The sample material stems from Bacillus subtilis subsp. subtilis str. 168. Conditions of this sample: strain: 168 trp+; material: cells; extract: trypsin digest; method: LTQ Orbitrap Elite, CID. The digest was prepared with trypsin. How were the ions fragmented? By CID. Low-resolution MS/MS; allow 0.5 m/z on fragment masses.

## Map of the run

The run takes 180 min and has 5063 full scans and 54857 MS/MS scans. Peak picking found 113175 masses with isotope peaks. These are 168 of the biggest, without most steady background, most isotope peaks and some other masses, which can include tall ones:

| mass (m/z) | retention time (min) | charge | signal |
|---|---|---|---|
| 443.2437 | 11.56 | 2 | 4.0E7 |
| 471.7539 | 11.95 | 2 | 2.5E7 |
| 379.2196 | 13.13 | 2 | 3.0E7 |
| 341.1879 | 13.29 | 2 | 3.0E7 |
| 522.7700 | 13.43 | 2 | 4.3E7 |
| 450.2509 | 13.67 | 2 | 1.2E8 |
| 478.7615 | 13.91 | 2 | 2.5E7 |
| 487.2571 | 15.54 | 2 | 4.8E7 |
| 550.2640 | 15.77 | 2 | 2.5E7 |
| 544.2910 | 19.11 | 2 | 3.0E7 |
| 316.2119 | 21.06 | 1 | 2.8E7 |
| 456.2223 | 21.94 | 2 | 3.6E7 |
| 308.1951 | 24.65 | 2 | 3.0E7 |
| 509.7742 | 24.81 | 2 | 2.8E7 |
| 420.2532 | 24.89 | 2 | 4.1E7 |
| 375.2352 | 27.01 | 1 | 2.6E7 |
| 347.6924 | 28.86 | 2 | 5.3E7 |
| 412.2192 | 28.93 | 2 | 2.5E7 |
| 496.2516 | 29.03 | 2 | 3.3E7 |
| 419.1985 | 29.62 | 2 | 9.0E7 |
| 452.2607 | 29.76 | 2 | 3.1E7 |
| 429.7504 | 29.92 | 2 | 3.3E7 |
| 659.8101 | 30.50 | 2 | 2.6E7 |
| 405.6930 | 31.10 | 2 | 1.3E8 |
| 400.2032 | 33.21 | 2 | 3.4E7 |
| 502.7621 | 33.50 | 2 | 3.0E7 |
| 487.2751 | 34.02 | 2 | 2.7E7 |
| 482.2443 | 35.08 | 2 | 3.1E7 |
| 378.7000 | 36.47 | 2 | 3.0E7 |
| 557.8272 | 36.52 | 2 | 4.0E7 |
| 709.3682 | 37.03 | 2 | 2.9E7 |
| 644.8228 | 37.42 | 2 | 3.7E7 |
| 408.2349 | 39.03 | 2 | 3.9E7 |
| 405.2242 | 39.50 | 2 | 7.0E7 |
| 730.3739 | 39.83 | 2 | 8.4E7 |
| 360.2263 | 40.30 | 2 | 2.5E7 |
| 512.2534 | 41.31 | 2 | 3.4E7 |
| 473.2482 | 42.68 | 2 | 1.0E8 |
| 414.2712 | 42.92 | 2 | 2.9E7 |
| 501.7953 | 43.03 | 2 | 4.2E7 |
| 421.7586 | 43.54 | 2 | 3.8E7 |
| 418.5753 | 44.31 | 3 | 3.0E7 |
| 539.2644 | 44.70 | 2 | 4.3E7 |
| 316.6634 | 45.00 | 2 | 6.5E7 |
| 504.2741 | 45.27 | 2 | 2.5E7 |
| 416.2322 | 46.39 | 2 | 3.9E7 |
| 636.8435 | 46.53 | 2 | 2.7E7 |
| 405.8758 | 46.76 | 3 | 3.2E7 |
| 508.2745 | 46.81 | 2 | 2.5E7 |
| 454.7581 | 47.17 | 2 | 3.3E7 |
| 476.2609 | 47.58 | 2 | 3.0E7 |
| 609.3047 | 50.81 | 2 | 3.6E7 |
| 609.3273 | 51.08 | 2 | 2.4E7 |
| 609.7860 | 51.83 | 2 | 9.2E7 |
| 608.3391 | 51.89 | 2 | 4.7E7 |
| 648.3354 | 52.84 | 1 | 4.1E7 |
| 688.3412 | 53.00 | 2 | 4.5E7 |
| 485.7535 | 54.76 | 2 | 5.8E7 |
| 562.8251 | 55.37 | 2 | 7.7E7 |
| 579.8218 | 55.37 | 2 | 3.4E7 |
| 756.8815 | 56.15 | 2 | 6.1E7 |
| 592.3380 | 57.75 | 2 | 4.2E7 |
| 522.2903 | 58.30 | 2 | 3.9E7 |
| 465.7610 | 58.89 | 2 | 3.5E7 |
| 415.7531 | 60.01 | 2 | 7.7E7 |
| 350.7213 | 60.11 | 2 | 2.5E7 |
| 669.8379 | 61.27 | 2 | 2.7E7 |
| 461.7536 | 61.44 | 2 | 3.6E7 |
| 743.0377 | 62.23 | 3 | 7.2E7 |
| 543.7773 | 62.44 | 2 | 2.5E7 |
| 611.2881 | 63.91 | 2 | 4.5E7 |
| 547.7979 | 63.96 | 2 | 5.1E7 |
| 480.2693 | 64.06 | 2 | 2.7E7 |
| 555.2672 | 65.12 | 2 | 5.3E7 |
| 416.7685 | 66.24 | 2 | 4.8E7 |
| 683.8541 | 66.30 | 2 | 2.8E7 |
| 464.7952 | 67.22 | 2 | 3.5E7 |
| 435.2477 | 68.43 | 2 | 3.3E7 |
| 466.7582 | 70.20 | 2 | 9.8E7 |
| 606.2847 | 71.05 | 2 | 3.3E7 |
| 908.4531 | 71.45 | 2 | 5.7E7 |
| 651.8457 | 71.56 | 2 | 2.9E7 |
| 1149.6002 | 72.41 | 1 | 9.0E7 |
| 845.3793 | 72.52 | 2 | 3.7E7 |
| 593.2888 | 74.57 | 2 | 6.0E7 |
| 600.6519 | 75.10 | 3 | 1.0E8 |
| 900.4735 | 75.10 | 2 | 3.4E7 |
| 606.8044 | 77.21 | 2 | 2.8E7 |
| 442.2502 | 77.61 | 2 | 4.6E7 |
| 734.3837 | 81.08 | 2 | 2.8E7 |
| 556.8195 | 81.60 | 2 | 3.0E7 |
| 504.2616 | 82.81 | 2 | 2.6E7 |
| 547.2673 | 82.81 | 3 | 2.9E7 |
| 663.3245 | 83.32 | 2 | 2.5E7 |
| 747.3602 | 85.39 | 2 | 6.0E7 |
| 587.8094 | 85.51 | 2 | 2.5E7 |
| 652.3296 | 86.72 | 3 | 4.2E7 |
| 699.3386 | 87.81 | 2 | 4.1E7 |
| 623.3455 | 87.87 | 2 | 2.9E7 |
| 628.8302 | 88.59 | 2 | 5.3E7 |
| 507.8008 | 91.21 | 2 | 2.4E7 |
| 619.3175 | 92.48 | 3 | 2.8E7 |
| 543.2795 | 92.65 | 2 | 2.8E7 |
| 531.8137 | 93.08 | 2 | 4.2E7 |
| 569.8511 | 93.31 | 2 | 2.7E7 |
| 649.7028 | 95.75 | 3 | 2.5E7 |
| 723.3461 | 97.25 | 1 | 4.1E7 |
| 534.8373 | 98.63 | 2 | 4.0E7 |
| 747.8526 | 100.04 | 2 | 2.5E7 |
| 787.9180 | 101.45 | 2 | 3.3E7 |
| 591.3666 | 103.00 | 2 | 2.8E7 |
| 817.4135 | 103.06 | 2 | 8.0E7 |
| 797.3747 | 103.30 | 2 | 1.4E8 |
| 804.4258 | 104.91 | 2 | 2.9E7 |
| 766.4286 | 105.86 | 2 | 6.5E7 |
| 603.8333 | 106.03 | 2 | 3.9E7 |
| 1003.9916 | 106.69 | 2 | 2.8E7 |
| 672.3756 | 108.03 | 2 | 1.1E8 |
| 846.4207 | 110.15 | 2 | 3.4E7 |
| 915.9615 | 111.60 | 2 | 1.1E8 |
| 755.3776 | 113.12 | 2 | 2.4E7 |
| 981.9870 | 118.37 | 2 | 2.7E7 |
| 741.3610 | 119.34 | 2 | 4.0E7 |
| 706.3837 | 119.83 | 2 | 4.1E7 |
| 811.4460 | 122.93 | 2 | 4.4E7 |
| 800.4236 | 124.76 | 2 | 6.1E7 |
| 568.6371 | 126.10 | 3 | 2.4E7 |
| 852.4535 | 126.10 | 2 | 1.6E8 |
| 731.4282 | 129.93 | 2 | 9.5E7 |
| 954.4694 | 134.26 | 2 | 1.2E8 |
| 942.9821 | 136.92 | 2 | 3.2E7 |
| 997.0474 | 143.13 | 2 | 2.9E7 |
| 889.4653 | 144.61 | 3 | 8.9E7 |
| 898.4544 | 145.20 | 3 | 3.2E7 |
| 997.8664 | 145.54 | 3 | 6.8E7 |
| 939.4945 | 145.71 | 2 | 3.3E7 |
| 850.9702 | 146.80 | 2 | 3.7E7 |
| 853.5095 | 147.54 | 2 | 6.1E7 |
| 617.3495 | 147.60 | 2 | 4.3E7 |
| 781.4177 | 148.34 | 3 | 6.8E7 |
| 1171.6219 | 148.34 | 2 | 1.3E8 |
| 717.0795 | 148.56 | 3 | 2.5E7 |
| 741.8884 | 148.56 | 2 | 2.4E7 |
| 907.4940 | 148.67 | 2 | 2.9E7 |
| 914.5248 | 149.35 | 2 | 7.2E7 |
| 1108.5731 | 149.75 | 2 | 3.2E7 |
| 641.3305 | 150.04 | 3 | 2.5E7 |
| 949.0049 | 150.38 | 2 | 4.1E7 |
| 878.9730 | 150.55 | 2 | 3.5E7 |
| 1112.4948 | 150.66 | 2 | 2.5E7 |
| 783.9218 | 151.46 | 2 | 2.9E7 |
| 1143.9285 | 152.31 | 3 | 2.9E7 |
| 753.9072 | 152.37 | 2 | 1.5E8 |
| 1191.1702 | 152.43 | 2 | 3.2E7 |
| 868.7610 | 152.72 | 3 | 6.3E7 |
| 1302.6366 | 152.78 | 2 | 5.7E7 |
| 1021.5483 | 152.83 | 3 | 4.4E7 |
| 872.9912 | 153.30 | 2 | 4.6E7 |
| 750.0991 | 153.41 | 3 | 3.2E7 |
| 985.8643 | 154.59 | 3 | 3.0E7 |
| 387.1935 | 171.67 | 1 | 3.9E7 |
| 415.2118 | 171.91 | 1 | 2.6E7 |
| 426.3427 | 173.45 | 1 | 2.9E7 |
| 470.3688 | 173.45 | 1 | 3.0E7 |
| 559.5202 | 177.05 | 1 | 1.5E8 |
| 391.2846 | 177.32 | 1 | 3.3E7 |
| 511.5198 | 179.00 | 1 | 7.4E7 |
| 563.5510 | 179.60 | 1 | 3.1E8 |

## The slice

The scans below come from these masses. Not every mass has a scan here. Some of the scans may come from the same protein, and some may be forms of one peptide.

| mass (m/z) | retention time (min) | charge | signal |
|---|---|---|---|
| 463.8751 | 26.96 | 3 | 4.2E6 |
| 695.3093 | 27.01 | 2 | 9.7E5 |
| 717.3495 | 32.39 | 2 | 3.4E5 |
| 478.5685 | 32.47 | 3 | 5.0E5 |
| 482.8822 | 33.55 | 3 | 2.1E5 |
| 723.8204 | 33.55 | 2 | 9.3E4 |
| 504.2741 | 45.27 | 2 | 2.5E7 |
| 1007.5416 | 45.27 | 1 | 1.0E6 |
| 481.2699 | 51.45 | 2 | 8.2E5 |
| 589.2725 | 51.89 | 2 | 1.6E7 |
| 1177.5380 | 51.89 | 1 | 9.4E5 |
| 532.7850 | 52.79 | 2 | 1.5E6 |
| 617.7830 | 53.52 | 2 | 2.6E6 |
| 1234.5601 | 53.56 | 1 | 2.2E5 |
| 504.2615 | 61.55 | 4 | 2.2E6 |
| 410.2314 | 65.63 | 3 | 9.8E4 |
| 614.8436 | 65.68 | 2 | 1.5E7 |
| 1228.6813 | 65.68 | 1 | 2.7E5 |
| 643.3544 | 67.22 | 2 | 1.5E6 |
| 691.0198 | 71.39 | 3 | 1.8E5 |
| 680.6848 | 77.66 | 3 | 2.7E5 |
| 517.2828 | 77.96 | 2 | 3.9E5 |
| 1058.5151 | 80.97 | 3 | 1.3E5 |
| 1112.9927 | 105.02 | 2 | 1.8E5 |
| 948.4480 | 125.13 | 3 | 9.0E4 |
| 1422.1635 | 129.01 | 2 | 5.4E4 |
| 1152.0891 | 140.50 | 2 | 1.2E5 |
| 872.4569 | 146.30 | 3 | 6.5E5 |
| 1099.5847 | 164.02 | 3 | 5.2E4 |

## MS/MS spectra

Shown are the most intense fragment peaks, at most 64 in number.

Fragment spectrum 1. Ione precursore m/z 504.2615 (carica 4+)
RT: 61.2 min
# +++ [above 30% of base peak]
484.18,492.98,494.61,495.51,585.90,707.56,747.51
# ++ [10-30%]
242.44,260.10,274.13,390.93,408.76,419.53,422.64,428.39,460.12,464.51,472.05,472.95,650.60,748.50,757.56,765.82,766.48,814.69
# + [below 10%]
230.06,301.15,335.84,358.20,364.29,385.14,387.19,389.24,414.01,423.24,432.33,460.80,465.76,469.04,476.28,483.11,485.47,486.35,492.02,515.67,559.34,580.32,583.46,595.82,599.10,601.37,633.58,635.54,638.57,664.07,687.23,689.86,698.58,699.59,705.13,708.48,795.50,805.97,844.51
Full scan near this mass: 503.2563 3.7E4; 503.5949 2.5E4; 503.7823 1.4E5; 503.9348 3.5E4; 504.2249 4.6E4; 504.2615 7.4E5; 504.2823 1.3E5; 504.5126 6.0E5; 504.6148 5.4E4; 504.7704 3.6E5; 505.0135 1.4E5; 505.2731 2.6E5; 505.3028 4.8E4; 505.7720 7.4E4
Ion assignments: 585.90 is y9++, 484.18 is y4, 492.98 is y8++, 707.56 is y11++, 765.82 is b12++, 650.60 is y10++, 472.05 is b4 or y11+++, 390.93 is y9+++, 422.64 is b7++, 814.69 is b13++, 274.13 is y2, 601.37 is b5, 301.15 is b5++, 687.23 is a6, 515.67 is b8++, 387.19 is y3, 599.10 is y5, 230.06 is b2, 580.32 is b9++
Best hit: TKEIENEWEQKDPLVR (0.99)
Protein: Pyruvate dehydrogenase E1 component subunit alpha (pdhA, P21881)

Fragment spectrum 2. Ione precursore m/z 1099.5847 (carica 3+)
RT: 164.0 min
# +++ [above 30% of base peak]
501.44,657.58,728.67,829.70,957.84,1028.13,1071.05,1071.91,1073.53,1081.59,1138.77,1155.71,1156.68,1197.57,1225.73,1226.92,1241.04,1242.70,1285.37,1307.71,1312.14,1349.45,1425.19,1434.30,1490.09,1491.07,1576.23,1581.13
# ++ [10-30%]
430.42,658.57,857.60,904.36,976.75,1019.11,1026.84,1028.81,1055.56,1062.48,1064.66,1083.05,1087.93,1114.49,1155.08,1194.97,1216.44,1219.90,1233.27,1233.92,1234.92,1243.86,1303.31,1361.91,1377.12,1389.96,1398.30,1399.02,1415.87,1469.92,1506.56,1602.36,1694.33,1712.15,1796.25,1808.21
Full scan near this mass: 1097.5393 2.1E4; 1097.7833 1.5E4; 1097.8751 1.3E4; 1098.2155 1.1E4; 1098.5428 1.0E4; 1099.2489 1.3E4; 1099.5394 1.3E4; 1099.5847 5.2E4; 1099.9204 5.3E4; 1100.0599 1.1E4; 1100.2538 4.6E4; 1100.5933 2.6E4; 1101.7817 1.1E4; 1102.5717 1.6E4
Ion assignments: 1491.07 is b29++, 657.58 is y7, 1490.09 is y15, 1155.71 is b11, 501.44 is y5, 1028.13 is y20++, 1156.68 is b11 isotope, 1242.70 is b12, 1576.23 is b31++, 1285.37 is b24++, 829.70 is y9, 957.84 is y10, 1349.45 is b26++, 728.67 is y8, 1225.73 is b23-H2O++ or b12-NH3, 1233.92 is y12, 1399.02 is b27++, 857.60 is b8, 430.42 is y4, 1243.86 is b12 isotope, 1114.49 is b21++, 658.57 is y7 isotope, 1415.87 is y14-NH3, 1361.91 is y13, 1389.96 is b27-H2O++, 1155.08 is y23-H2O++
Best hit: GNQMPDDVNALSPQ[Deamidated]IIIGAQYIQTAGVALGLK (0.40); alternatively GNQMPDDVNALSPQ[Deamidated]IIIGAQYIQTAGVALGIK (0.40)
Protein: Pyruvate dehydrogenase E1 component subunit alpha (pdhA, P21881), if the peptide is right

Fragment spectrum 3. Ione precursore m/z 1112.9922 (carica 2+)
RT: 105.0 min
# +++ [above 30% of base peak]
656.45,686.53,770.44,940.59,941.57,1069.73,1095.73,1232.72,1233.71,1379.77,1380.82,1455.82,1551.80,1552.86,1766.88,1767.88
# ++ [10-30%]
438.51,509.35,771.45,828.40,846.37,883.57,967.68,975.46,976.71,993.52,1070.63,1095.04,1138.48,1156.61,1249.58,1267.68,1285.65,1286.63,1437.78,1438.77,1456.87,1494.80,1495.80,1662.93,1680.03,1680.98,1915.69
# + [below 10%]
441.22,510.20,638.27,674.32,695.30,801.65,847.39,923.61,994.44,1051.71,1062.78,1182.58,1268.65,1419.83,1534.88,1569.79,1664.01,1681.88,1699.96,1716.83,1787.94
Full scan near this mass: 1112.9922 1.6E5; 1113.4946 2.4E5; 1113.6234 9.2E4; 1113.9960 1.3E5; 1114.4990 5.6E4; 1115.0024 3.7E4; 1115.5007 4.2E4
Ion assignments: 1551.80 is y14, 1069.73 is y10, 1232.72 is y11, 940.59 is y9, 1552.86 is y14 isotope, 770.44 is y7, 1379.77 is y12, 1766.88 is y16, 1767.88 is y16 isotope, 656.45 is y6, 941.57 is y9 isotope, 1455.82 is b15, 1380.82 is y12 isotope, 1233.71 is y11 isotope, 1070.63 is y10 isotope, 771.45 is y7 isotope, 1437.78 is b15-H2O, 976.71 is y19++, 1285.65 is b13, 993.52 is b11, 975.46 is b11-H2O, 1494.80 is y13, 438.51 is y4, 1662.93 is y15-NH3, 1138.48 is b12-H2O, 509.35 is y5, 846.37 is b10, 1156.61 is b12, 883.57 is y8, 1286.63 is b13 isotope, 828.40 is b10-H2O, 1438.77 is b15-H2O isotope, 1456.87 is b15 isotope, 1495.80 is y13 isotope, 967.68 is y19-H2O++, 1267.68 is b13-H2O, 994.44 is b11 isotope, 1716.83 is b17, 1051.71 is y10-H2O, 1569.79 is b16, 1664.01 is y15-NH3 isotope, 1787.94 is b18, 441.22 is b6-H2O, 1534.88 is y14-NH3, 923.61 is y9-NH3, 847.39 is b10 isotope, 1062.78 is y21++, 674.32 is b8
Best hit: TGDGGASQGDFYEGINFAGAYK (0.99)
Protein: Pyruvate dehydrogenase E1 component subunit alpha (pdhA, P21881)

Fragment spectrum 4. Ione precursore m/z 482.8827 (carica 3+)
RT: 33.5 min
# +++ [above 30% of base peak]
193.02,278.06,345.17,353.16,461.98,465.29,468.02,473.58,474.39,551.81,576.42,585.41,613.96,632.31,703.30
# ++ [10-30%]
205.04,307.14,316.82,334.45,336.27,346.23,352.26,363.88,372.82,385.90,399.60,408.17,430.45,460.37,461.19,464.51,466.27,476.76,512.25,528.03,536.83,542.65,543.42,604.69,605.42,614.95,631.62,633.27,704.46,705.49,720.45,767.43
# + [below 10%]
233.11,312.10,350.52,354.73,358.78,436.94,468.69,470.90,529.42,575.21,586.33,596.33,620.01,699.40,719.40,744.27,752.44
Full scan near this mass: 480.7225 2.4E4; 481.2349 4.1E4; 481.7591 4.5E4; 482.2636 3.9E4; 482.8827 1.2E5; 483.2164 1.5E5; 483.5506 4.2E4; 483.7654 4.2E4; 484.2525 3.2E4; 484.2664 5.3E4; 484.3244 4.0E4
Ion assignments: 585.41 is y11++, 468.02 is y9++, 613.96 is y12++, 551.81 is b10++, 345.17 is y3, 703.30 is y7, 632.31 is y6, 278.06 is b2, 193.02 is a1, 460.37 is y4, 408.17 is b7++, 352.26 is y7++, 704.46 is y7 isotope, 372.82 is b6++, 512.25 is b4, 633.27 is y6 isotope, 307.14 is b5++, 316.82 is y6++, 536.83 is y10++, 461.19 is y4 isotope, 436.94 is b8++, 575.21 is y5, 744.27 is b6
Best hit: [Carbamidomethyl]-YGPHTMAGDDPTK (0.65)
Protein: Pyruvate dehydrogenase E1 component subunit alpha (pdhA, P21881), if the peptide is right

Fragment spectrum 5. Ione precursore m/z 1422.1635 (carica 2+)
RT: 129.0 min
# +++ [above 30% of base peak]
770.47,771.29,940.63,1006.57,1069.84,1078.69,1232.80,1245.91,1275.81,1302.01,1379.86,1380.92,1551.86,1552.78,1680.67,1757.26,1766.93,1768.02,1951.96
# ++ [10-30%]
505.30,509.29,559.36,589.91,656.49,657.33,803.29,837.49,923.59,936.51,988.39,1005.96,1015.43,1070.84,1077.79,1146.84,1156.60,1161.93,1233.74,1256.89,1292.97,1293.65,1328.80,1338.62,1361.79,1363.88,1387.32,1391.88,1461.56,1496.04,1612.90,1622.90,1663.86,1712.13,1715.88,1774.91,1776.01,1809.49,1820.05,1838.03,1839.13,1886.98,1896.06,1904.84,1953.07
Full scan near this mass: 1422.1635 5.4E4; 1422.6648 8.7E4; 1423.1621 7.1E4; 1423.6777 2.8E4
Compared with scan 3, this peptide measures about 618.34 Da heavier. Recurring here: scan 3's y6, y7, y9, y10, y11, y12, y14 and y16. Shifted by that mass: that scan's b12 to 1774.91 (b18 here).
Ion assignments: 1551.86 is y14, 940.63 is y9, 770.47 is y7, 1302.01 is y25++, 1766.93 is y16, 1379.86 is y12, 1768.02 is y16 isotope, 1951.96 is y19, 1552.78 is y14 isotope, 1232.80 is y11, 1380.92 is y12 isotope, 1006.57 is b11, 771.29 is y7 isotope, 1069.84 is y10, 1839.13 is y17 isotope, 1774.91 is b18, 656.49 is y6, 1886.98 is b19-NH3, 1070.84 is y10 isotope, 1953.07 is y19 isotope, 1838.03 is y17, 1077.79 is b12, 1233.74 is y11 isotope, 1776.01 is b18 isotope, 923.59 is y9-NH3, 1361.79 is y12-H2O, 509.29 is y5
Best hit: AVAITYTGDGGASQGDFYEGINFAGAYK (0.90)
Protein: Pyruvate dehydrogenase E1 component subunit alpha (pdhA, P21881)

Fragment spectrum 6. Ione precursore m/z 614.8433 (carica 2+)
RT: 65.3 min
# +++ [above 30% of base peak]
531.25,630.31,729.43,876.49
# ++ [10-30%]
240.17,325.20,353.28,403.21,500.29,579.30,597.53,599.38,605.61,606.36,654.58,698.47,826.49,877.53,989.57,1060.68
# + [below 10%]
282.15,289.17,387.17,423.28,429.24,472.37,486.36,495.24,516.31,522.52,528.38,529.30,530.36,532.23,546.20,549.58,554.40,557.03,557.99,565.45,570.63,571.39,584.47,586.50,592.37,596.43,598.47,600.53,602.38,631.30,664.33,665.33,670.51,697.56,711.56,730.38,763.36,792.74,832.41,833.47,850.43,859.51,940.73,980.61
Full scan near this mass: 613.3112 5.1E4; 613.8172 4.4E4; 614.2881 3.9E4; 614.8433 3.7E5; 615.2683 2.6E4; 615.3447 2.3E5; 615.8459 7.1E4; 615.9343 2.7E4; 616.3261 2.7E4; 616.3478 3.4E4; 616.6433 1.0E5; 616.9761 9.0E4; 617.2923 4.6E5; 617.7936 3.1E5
Ion assignments: 876.49 is y7, 630.31 is y5, 729.43 is y6, 531.25 is y4, 599.38 is b6, 353.28 is b4, 403.21 is y3, 500.29 is b5, 579.30 is y10++, 325.20 is a4, 877.53 is y7 isotope, 698.47 is b7, 989.57 is y8, 826.49 is b8, 240.17 is b3, 1060.68 is y9, 571.39 is a6, 532.23 is y4 isotope, 730.38 is y6 isotope, 631.30 is y5 isotope, 289.17 is y2, 859.51 is y7-NH3, 600.53 is b6 isotope
Best hit: APAIFVVQNNR (0.99)
Protein: Pyruvate dehydrogenase E1 component subunit alpha (pdhA, P21881)

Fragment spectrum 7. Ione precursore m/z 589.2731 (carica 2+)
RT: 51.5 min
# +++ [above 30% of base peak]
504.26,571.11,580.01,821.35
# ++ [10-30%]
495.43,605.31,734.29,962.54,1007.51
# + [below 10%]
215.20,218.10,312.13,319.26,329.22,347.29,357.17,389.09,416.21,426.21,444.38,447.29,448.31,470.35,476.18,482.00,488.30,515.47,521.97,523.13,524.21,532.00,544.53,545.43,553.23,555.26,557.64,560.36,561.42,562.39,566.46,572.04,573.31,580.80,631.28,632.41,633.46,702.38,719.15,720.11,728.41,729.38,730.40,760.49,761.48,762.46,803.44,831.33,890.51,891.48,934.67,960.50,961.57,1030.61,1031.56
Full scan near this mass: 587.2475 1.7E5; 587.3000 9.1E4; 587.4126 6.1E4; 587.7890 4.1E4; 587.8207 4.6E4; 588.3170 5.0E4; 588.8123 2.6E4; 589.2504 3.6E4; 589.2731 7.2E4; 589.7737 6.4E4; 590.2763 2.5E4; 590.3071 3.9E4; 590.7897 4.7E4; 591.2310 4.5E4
Ion assignments: 580.01 is prec-H2O++, 504.26 is y8++, 821.35 is y7, 1007.51 is y8, 495.43 is y8-H2O++, 734.29 is y6, 605.31 is y5, 357.17 is b3, 1031.56 is b9, 960.50 is b8, 476.18 is y4, 444.38 is b4, 573.31 is b5, 831.33 is b7, 555.26 is b5-H2O, 702.38 is b6, 347.29 is y3, 426.21 is b4-H2O, 218.10 is y2, 416.21 is a4
Best hit: GLWSEEEEAK (0.99)
Protein: Pyruvate dehydrogenase E1 component subunit alpha (pdhA, P21881)

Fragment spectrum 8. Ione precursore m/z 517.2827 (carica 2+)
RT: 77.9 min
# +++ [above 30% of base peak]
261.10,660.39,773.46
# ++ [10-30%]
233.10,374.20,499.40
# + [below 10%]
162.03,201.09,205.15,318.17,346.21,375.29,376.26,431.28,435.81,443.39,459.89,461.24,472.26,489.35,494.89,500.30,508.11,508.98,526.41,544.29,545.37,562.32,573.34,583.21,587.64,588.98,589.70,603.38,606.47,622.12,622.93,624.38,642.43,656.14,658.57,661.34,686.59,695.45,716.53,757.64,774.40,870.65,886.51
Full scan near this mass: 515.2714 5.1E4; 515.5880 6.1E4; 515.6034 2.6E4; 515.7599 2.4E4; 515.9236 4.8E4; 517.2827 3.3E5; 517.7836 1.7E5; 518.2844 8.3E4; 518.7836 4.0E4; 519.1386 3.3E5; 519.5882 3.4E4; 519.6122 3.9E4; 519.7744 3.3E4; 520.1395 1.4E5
Ion assignments: none
Best hit: no peptide assigned

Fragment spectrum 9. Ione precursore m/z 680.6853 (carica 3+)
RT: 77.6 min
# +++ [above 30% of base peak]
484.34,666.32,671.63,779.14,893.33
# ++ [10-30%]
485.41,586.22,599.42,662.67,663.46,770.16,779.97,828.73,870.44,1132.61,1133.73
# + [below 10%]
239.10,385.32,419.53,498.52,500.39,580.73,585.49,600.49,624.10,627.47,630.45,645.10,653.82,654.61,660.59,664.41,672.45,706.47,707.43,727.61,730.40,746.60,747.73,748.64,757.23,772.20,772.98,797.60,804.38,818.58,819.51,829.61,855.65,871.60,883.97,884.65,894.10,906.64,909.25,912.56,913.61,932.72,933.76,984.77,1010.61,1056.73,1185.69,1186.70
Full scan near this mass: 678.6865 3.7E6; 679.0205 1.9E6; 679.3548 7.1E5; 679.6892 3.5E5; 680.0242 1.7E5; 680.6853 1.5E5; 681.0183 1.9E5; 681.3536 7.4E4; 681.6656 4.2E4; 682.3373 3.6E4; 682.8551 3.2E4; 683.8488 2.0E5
Relative to scan 1, the neutral mass is about 26.02 Da heavier. Shared peaks include scan 1's y4, y5, y9++ and y11++. Moved by the same mass, divided by the ion's charge: that scan's b5 to 627.47, b12++ to 779.14.
Ion assignments: 484.34 is y4, 779.14 is b12++, 893.33 is y14++, 599.42 is y5, 485.41 is y4 isotope, 828.73 is y13++, 870.44 is b7, 770.16 is b12-H2O++, 586.22 is y9++, 772.20 is y12++, 933.76 is b15++, 855.65 is y7, 871.60 is b7 isotope, 385.32 is b3, 984.77 is y8, 707.43 is y11++, 1185.69 is b9, 627.47 is b5, 498.52 is b4, 727.61 is y6, 600.49 is y5 isotope, 1186.70 is b9 isotope, 1056.73 is b8
Best hit: [Delta:H(2)C(2)]-TKEIENEWEQKDPLVR (0.85)
Protein: Pyruvate dehydrogenase E1 component subunit alpha (pdhA, P21881)

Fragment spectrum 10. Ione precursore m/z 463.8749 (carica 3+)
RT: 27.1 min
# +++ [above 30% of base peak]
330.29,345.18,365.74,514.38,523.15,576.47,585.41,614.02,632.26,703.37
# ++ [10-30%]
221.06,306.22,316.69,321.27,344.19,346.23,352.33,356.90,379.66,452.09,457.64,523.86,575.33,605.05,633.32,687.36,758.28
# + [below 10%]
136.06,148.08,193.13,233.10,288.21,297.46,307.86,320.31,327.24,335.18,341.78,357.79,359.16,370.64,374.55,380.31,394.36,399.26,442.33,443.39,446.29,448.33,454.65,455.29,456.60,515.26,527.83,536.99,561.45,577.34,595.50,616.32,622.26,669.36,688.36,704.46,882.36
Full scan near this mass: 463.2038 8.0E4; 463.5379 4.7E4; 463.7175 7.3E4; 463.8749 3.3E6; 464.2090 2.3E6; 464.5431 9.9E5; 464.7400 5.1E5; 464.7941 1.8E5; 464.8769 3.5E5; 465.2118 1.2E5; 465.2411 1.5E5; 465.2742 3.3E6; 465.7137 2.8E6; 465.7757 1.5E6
Ion assignments: 585.41 is y11++, 345.18 is y3, 523.15 is b10++, 632.26 is y6, 614.02 is y12++, 703.37 is y7, 514.38 is b10-H2O++, 379.66 is b7++, 221.06 is b2, 633.32 is y6 isotope, 687.36 is b6, 352.33 is y7++, 575.33 is y5, 344.19 is b6++, 758.28 is b7, 316.69 is y6++, 370.64 is b7-H2O++, 307.86 is y6-H2O++, 704.46 is y7 isotope, 455.29 is b4, 536.99 is y10++, 193.13 is a2, 688.36 is b6 isotope, 288.21 is y5++, 327.24 is y3-H2O, 622.26 is b12++
Best hit: YGPHTMAGDDPTK (0.99)
Protein: Pyruvate dehydrogenase E1 component subunit alpha (pdhA, P21881)

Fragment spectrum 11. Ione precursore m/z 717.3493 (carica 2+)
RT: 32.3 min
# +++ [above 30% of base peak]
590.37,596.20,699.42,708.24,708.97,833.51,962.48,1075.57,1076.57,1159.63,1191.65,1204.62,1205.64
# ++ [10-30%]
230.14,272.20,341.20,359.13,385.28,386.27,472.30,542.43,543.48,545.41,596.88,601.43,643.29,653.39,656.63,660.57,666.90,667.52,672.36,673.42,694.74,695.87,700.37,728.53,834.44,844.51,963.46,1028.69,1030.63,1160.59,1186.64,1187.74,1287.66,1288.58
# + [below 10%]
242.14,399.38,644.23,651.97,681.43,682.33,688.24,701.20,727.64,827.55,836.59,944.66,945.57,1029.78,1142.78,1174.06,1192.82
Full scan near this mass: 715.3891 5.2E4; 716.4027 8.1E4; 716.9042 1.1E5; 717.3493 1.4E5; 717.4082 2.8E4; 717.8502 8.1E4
Ion assignments: 1204.62 is y9, 1075.57 is y8, 962.48 is y7, 833.51 is y6, 708.24 is prec-H2O++, 1159.63 is b9, 1205.64 is y9 isotope, 590.37 is y4, 1076.57 is y8 isotope, 359.13 is b3, 963.46 is y7 isotope, 601.43 is b5, 1186.64 is y9-H2O, 472.30 is b4, 844.51 is b7, 1030.63 is b8, 1160.59 is b9 isotope, 230.14 is b2, 386.27 is y3-H2O, 1287.66 is b10, 666.90 is y10++, 341.20 is b3-H2O, 834.44 is y6 isotope, 1288.58 is b10 isotope, 1187.74 is y9-H2O isotope
Best hit: TKEIENEWEQK (0.99)
Protein: Pyruvate dehydrogenase E1 component subunit alpha (pdhA, P21881)

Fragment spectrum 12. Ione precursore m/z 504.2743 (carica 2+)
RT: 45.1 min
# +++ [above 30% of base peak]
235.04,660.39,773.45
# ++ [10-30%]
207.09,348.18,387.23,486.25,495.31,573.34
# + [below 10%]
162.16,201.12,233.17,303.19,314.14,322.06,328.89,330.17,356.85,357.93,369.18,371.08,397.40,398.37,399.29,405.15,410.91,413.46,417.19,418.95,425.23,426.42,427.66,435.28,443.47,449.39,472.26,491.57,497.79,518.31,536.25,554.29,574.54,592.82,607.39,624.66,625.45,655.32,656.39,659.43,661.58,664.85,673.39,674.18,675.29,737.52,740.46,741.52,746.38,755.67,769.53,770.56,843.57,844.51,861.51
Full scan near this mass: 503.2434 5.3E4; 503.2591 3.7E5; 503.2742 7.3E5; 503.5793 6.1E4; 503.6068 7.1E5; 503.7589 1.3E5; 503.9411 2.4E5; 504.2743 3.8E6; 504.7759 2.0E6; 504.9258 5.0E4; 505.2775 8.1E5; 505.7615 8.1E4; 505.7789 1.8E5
Ion assignments: 773.45 is y7, 660.39 is y6, 235.04 is b2, 207.09 is a2, 348.18 is b3, 573.34 is y5, 387.23 is y7++, 495.31 is prec-H2O++, 472.26 is y4, 844.51 is y8, 435.28 is b4, 574.54 is y5 isotope, 518.31 is b5-H2O, 417.19 is b4-H2O, 661.58 is y6 isotope
Best hit: YAISTPVEK (0.99)
Protein: Pyruvate dehydrogenase E1 component subunit alpha (pdhA, P21881)

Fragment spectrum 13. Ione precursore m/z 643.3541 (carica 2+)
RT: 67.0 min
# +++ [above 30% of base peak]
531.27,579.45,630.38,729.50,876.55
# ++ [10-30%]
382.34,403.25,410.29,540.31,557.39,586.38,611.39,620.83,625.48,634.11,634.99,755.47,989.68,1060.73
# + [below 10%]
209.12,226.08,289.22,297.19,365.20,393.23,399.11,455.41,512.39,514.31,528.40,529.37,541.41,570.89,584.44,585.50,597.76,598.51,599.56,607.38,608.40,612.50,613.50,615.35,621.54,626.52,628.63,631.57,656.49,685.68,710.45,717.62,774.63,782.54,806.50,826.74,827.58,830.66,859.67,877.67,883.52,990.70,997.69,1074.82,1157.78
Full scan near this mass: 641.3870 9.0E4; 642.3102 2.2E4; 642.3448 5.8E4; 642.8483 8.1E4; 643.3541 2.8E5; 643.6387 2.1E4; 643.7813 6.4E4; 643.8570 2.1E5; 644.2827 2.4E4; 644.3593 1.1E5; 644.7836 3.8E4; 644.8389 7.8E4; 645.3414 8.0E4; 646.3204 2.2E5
Compared with scan 6, this peptide measures about 57.02 Da heavier. Recurring here: scan 6's y3, y4, y5, y6, y7, y8, y9 and y10++. Moved by the same mass: scan 6's b3 to 297.19, b4 to 410.29, b5 to 557.39, b6 to 656.49, b7 to 755.47.
Ion assignments: 876.55 is y7, 630.38 is y5, 729.50 is y6, 579.45 is y10++, 531.27 is y4, 410.29 is b4, 989.68 is y8, 540.31 is b5-NH3, 755.47 is b7, 557.39 is b5, 403.25 is y3, 1060.73 is y9, 382.34 is a4, 656.49 is b6, 226.08 is b2, 631.57 is y5 isotope, 883.52 is b8, 297.19 is b3, 877.67 is y7 isotope, 289.22 is y2, 529.37 is a5, 1157.78 is y10, 541.41 is b5-NH3 isotope, 514.31 is y4-NH3, 990.70 is y8 isotope, 997.69 is b9
Best hit: [Carbamidomethyl]-APAIFVVQNNR (0.85)
Protein: Pyruvate dehydrogenase E1 component subunit alpha (pdhA, P21881)

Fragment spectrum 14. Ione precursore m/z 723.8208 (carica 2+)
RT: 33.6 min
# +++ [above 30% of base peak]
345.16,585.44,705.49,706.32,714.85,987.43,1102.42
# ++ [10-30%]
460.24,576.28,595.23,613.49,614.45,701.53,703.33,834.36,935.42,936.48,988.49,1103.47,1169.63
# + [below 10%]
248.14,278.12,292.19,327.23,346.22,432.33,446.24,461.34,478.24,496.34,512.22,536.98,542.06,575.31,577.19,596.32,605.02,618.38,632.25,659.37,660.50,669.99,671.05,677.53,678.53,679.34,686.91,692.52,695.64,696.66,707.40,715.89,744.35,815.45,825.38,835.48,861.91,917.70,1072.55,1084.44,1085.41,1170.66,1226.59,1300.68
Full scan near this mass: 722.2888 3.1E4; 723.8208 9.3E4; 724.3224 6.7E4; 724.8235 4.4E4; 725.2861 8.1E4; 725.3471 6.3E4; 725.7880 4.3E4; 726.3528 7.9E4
Compared with scan 10, this peptide measures about 57.02 Da heavier. Shared peaks include that scan's y3, y5, y6, y7, y10++ and y11++. Shifted by that mass: that scan's b2 to 278.12, b4 to 512.22, b6 to 744.35, b7 to 815.45.
Ion assignments: 714.85 is prec-H2O++, 1102.42 is b10, 345.16 is y3, 585.44 is y11++, 987.43 is b9, 1103.47 is b10 isotope, 935.42 is y9, 834.36 is y8, 460.24 is y4, 576.28 is y11-H2O++, 1169.63 is y11, 595.23 is b5-H2O, 988.49 is b9 isotope, 703.33 is y7, 936.48 is y9 isotope, 1084.44 is b10-H2O, 815.45 is b7, 632.25 is y6, 461.34 is y4 isotope, 835.48 is y8 isotope, 278.12 is b2, 512.22 is b4, 596.32 is b5-H2O isotope, 744.35 is b6, 536.98 is y10++, 1072.55 is y10, 575.31 is y5, 1170.66 is y11 isotope, 327.23 is y3-H2O, 1226.59 is y12, 248.14 is y2
Best hit: [Carbamidomethyl]-YGPHTMAGDDPTK (0.90)
Protein: Pyruvate dehydrogenase E1 component subunit alpha (pdhA, P21881)

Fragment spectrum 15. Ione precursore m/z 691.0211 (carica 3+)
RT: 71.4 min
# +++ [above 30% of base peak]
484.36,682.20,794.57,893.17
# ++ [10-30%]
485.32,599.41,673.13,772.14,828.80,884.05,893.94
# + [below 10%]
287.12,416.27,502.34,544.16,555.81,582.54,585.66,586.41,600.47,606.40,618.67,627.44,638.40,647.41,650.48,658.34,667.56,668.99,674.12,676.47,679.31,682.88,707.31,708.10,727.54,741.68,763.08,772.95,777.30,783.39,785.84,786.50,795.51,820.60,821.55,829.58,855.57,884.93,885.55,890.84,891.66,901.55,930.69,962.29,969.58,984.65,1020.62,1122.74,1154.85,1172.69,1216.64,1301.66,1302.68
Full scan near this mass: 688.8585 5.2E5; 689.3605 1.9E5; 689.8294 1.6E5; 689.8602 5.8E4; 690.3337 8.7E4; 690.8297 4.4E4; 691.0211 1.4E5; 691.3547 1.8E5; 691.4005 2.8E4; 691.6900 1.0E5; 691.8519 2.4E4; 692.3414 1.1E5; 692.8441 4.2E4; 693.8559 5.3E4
Compared with scan 1, the neutral mass is about 57.02 Da heavier. Shared peaks include scan 1's y4, y5, y10++ and y11++. Moved by the same mass, divided by the ion's charge: that scan's b2 to 287.12, b5 to 658.34, b12++ to 794.57.
Ion assignments: 893.17 is y14++, 484.36 is y4, 794.57 is b12++, 828.80 is y13++, 884.05 is y14-H2O++, 673.13 is b10++, 772.14 is y12++, 485.32 is y4 isotope, 599.41 is y5, 287.12 is b2, 855.57 is y7, 707.31 is y11++, 901.55 is b7, 416.27 is b3, 1216.64 is b9, 727.54 is y6, 984.65 is y8, 658.34 is b5, 650.48 is y10++, 600.47 is y5 isotope
Best hit: [Carbamidomethyl]-TKEIENEWEQKDPLVR (0.65); alternatively TK[Carbamidomethyl]EIENEWEQKDPLVR (0.10)
Protein: Pyruvate dehydrogenase E1 component subunit alpha (pdhA, P21881), if the peptide is right

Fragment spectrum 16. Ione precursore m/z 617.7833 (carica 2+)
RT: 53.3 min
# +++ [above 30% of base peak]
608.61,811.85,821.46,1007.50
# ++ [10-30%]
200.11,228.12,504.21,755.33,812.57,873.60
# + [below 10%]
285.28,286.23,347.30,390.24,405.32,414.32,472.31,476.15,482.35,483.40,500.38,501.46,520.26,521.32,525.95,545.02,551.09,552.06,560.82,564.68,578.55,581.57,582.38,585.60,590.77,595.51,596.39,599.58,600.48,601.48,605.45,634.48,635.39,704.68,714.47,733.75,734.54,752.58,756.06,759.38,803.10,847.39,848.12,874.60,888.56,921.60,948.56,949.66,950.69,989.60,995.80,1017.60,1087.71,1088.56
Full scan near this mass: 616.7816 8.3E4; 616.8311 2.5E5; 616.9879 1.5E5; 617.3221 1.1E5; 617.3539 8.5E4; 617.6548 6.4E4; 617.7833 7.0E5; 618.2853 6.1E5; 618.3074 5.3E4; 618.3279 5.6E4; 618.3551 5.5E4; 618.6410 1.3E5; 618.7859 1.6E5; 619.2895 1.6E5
Compared with scan 7, the neutral mass is about 57.02 Da heavier. Shared peaks include scan 7's y3, y4, y5, y6, y7, y8 and y8++. Moved by the same mass: scan 7's b3 to 414.32, b4 to 501.46, b6 to 759.38, b7 to 888.56, b8 to 1017.60.
Ion assignments: 1007.50 is y8, 821.46 is y7, 608.61 is prec-H2O++, 200.11 is a2 or y2-H2O, 228.12 is b2, 504.21 is y8++, 734.54 is y6, 501.46 is b4, 414.32 is b3, 605.45 is y5, 476.15 is y4, 1017.60 is b8, 1088.56 is b9, 759.38 is b6, 560.82 is y9++, 888.56 is b7, 347.30 is y3
Best hit: [Carbamidomethyl]-GLWSEEEEAK (0.85)
Protein: Pyruvate dehydrogenase E1 component subunit alpha (pdhA, P21881)

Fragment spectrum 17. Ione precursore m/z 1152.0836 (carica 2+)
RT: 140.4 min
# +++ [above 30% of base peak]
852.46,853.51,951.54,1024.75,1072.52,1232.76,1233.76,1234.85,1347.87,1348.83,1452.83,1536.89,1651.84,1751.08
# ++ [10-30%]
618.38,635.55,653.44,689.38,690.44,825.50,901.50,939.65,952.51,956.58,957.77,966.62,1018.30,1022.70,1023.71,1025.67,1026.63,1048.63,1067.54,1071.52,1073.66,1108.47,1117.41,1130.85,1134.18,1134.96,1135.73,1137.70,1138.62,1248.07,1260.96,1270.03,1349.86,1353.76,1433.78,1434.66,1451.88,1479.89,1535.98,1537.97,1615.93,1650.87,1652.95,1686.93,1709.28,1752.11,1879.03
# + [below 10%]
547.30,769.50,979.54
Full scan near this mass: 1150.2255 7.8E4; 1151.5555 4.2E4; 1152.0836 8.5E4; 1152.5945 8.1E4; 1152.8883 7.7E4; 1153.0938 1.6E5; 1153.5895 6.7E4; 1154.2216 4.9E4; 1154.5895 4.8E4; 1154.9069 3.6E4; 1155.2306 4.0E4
Ion assignments: 852.46 is y8, 1232.76 is y12, 1347.87 is y13, 853.51 is y8 isotope, 951.54 is y9, 1071.52 is b11, 1650.87 is y16, 1022.70 is y10, 1135.73 is y11, 689.38 is y7, 653.44 is b7, 939.65 is y18++ or b10-NH3, 952.51 is y9 isotope, 825.50 is b9, 1451.88 is b15, 956.58 is b10, 1433.78 is b15-H2O, 1535.98 is y15, 618.38 is y6, 635.55 is b7-H2O, 547.30 is y5
Best hit: GIVGVQVDGMDPLAVYAATAEAR (0.99)
Protein: Pyruvate dehydrogenase E1 component subunit alpha (pdhA, P21881)

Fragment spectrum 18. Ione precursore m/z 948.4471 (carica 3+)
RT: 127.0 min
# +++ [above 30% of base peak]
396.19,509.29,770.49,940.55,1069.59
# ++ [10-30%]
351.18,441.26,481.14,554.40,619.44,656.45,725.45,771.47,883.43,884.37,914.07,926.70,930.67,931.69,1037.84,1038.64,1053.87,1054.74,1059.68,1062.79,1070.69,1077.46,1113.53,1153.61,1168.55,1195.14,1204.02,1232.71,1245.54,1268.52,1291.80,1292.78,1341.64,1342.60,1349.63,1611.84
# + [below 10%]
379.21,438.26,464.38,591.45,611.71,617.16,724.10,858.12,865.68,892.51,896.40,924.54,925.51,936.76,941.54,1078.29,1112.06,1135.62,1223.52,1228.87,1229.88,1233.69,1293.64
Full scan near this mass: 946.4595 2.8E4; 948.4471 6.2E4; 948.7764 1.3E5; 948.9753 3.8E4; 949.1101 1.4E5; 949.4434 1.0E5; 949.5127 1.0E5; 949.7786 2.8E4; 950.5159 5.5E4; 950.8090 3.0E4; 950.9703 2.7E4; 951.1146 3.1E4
Same neutral mass as scan 5, in a different charge state, but 2 min earlier. Recurring here: that scan's b12, y5, y6, y7, y9, y10 and y11.
Ion assignments: 509.29 is y5, 770.49 is y7, 1069.59 is y10, 940.55 is y9, 884.37 is y16++, 1062.79 is y21++, 1204.02 is b24++, 1232.71 is y11, 656.45 is y6, 1245.54 is y24++, 1070.69 is y10 isotope, 1349.63 is b15, 883.43 is y8, 771.47 is y7 isotope, 1077.46 is b12, 1037.84 is b21++, 619.44 is b6, 1611.84 is b17, 941.54 is y9 isotope, 1078.29 is b12 isotope, 1233.69 is y11 isotope, 438.26 is y4, 617.16 is y11++, 724.10 is b16-H2O++, 892.51 is b9, 591.45 is a6
Best hit: AVAITYTGDGGASQGDFYEGINFAGAYK (0.99)
Protein: Pyruvate dehydrogenase E1 component subunit alpha (pdhA, P21881)

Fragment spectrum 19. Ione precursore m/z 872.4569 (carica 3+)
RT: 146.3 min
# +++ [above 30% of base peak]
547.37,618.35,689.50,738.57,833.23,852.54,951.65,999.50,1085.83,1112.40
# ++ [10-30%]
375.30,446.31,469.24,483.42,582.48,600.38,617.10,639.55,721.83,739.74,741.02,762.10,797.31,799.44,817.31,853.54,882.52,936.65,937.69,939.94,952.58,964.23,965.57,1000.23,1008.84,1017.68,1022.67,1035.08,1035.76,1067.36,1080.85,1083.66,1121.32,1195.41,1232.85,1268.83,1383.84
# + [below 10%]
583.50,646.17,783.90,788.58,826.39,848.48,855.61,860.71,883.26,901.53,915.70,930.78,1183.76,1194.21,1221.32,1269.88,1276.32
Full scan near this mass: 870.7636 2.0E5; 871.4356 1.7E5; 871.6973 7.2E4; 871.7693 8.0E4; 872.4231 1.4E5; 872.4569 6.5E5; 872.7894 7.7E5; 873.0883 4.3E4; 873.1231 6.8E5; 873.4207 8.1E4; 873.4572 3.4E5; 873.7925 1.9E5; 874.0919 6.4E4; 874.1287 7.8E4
Against scan 17, this peptide measures about 312.20 Da heavier. The peaks in common include scan 17's y5, y6, y7, y8, y9, y10 and y12. Moved by the same mass: that scan's b7 to 965.57 (b11 here), b10 to 1268.83 (b14 here), b11 to 1383.84 (b15 here).
Ion assignments: 852.54 is y8, 1112.40 is b24-H2O++, 833.23 is b18++, 951.65 is y9, 738.57 is b9, 547.37 is y5, 689.50 is y7, 1085.83 is b23++, 618.35 is y6, 999.50 is b21++, 964.23 is b20++, 582.48 is b7, 882.52 is b19++, 1383.84 is b15, 1017.68 is y20++, 741.02 is b16++, 1232.85 is y12, 1268.83 is b14, 1067.36 is y21++, 446.31 is y4, 965.57 is b11, 1035.08 is b22++, 853.54 is y8 isotope, 483.42 is b6, 1022.67 is y10, 617.10 is y12++, 952.58 is y9 isotope, 639.55 is b8, 1121.32 is b24++, 375.30 is y3, 600.38 is y6-H2O, 1080.85 is b12, 739.74 is b9 isotope, 1269.88 is b14 isotope, 1221.32 is b26++, 788.58 is b17-H2O++, 583.50 is b7 isotope
Best hit: AVAAGIVGVQVDGMDPLAVYAATAEAR (0.99)
Protein: Pyruvate dehydrogenase E1 component subunit alpha (pdhA, P21881)

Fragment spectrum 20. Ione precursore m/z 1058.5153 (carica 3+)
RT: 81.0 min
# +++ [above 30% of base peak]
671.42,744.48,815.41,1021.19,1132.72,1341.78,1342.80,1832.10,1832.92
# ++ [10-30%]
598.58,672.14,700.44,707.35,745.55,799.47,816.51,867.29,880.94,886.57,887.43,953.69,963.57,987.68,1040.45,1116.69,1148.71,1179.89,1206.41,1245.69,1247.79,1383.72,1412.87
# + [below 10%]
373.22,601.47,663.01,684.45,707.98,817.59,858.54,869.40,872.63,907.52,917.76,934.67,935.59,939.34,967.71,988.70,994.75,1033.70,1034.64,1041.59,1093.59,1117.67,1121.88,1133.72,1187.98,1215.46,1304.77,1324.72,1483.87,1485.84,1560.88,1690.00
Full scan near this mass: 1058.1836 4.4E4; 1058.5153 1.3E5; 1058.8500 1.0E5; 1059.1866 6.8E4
Ion assignments: none
Best hit: not identified

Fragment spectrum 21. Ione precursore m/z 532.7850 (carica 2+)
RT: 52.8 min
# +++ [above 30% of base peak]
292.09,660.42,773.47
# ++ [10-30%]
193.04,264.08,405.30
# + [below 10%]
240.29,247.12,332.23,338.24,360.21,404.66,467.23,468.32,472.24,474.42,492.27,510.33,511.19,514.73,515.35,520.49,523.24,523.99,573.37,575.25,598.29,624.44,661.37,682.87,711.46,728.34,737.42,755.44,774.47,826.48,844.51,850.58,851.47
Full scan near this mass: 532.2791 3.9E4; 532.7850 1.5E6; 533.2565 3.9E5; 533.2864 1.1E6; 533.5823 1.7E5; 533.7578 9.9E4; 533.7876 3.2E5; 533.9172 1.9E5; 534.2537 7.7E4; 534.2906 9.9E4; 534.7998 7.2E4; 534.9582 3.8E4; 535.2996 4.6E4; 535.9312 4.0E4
Compared with scan 12, the neutral mass is about 57.02 Da heavier. Shared peaks include scan 12's y4, y5, y6, y7 and y8. Moved by the same mass: scan 12's b2 to 292.09, b3 to 405.30, b4 to 492.27.
Ion assignments: 773.47 is y7, 660.42 is y6, 292.09 is b2, 264.08 is a2, 193.04 is a1, 405.30 is b3, 573.37 is y5, 472.24 is y4, 844.51 is y8, 492.27 is b4, 774.47 is y7 isotope, 523.99 is prec-H2O++, 826.48 is y8-H2O, 575.25 is b5-H2O, 661.37 is y6 isotope
Best hit: [Carbamidomethyl]-YAISTPVEK (0.80)
Protein: Pyruvate dehydrogenase E1 component subunit alpha (pdhA, P21881), if the peptide is right

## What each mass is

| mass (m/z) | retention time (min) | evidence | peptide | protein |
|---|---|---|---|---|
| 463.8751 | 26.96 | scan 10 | YGPHTMAGDDPTK | pdhA |
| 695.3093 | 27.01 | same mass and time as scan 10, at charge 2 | YGPHTMAGDDPTK | pdhA |
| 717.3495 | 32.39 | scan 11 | TKEIENEWEQK | pdhA |
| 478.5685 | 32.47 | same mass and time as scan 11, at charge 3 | TKEIENEWEQK | pdhA |
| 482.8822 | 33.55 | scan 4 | [Carbamidomethyl]-YGPHTMAGDDPTK (uncertain) | pdhA, if the peptide is right |
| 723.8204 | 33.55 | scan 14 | [Carbamidomethyl]-YGPHTMAGDDPTK | pdhA |
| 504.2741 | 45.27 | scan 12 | YAISTPVEK | pdhA |
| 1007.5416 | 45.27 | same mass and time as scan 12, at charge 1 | YAISTPVEK | pdhA |
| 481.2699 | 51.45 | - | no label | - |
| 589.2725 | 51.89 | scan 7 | GLWSEEEEAK | pdhA |
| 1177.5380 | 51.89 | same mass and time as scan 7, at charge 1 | GLWSEEEEAK | pdhA |
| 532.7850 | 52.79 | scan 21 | [Carbamidomethyl]-YAISTPVEK (uncertain) | pdhA, if the peptide is right |
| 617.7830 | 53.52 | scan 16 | [Carbamidomethyl]-GLWSEEEEAK | pdhA |
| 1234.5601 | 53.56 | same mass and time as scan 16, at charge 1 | [Carbamidomethyl]-GLWSEEEEAK | pdhA |
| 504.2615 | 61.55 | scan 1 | TKEIENEWEQKDPLVR | pdhA |
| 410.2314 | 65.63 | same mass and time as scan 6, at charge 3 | APAIFVVQNNR | pdhA |
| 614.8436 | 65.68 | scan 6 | APAIFVVQNNR | pdhA |
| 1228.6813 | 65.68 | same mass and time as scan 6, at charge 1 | APAIFVVQNNR | pdhA |
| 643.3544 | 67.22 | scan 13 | [Carbamidomethyl]-APAIFVVQNNR | pdhA |
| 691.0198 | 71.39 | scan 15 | [Carbamidomethyl]-TKEIENEWEQKDPLVR (uncertain) | pdhA, if the peptide is right |
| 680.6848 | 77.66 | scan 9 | [Delta:H(2)C(2)]-TKEIENEWEQKDPLVR | pdhA |
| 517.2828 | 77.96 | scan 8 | no label | - |
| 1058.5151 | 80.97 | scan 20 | no label | - |
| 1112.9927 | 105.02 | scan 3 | TGDGGASQGDFYEGINFAGAYK | pdhA |
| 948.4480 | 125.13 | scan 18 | AVAITYTGDGGASQGDFYEGINFAGAYK | pdhA |
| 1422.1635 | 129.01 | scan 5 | AVAITYTGDGGASQGDFYEGINFAGAYK | pdhA |
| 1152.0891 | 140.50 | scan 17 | GIVGVQVDGMDPLAVYAATAEAR | pdhA |
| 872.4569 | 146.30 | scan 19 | AVAAGIVGVQVDGMDPLAVYAATAEAR | pdhA |
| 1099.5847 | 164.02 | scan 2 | GNQMPDDVNALSPQ[Deamidated]IIIGAQYIQTAGVALGLK (only a guess) | pdhA, if the peptide is right |

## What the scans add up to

- Scans 1, 3, 5, 6, 7, 9, 10, 11, 12, 13, 14, 16, 17, 18 and 19: 10 peptides of Pyruvate dehydrogenase E1 component subunit alpha (pdhA, P21881). These scans cover residues 168-215, 226-252, 271-283, 286-301 and 310-319 of its 371 residues. Scans 2, 4, 15 and 21 may belong here too.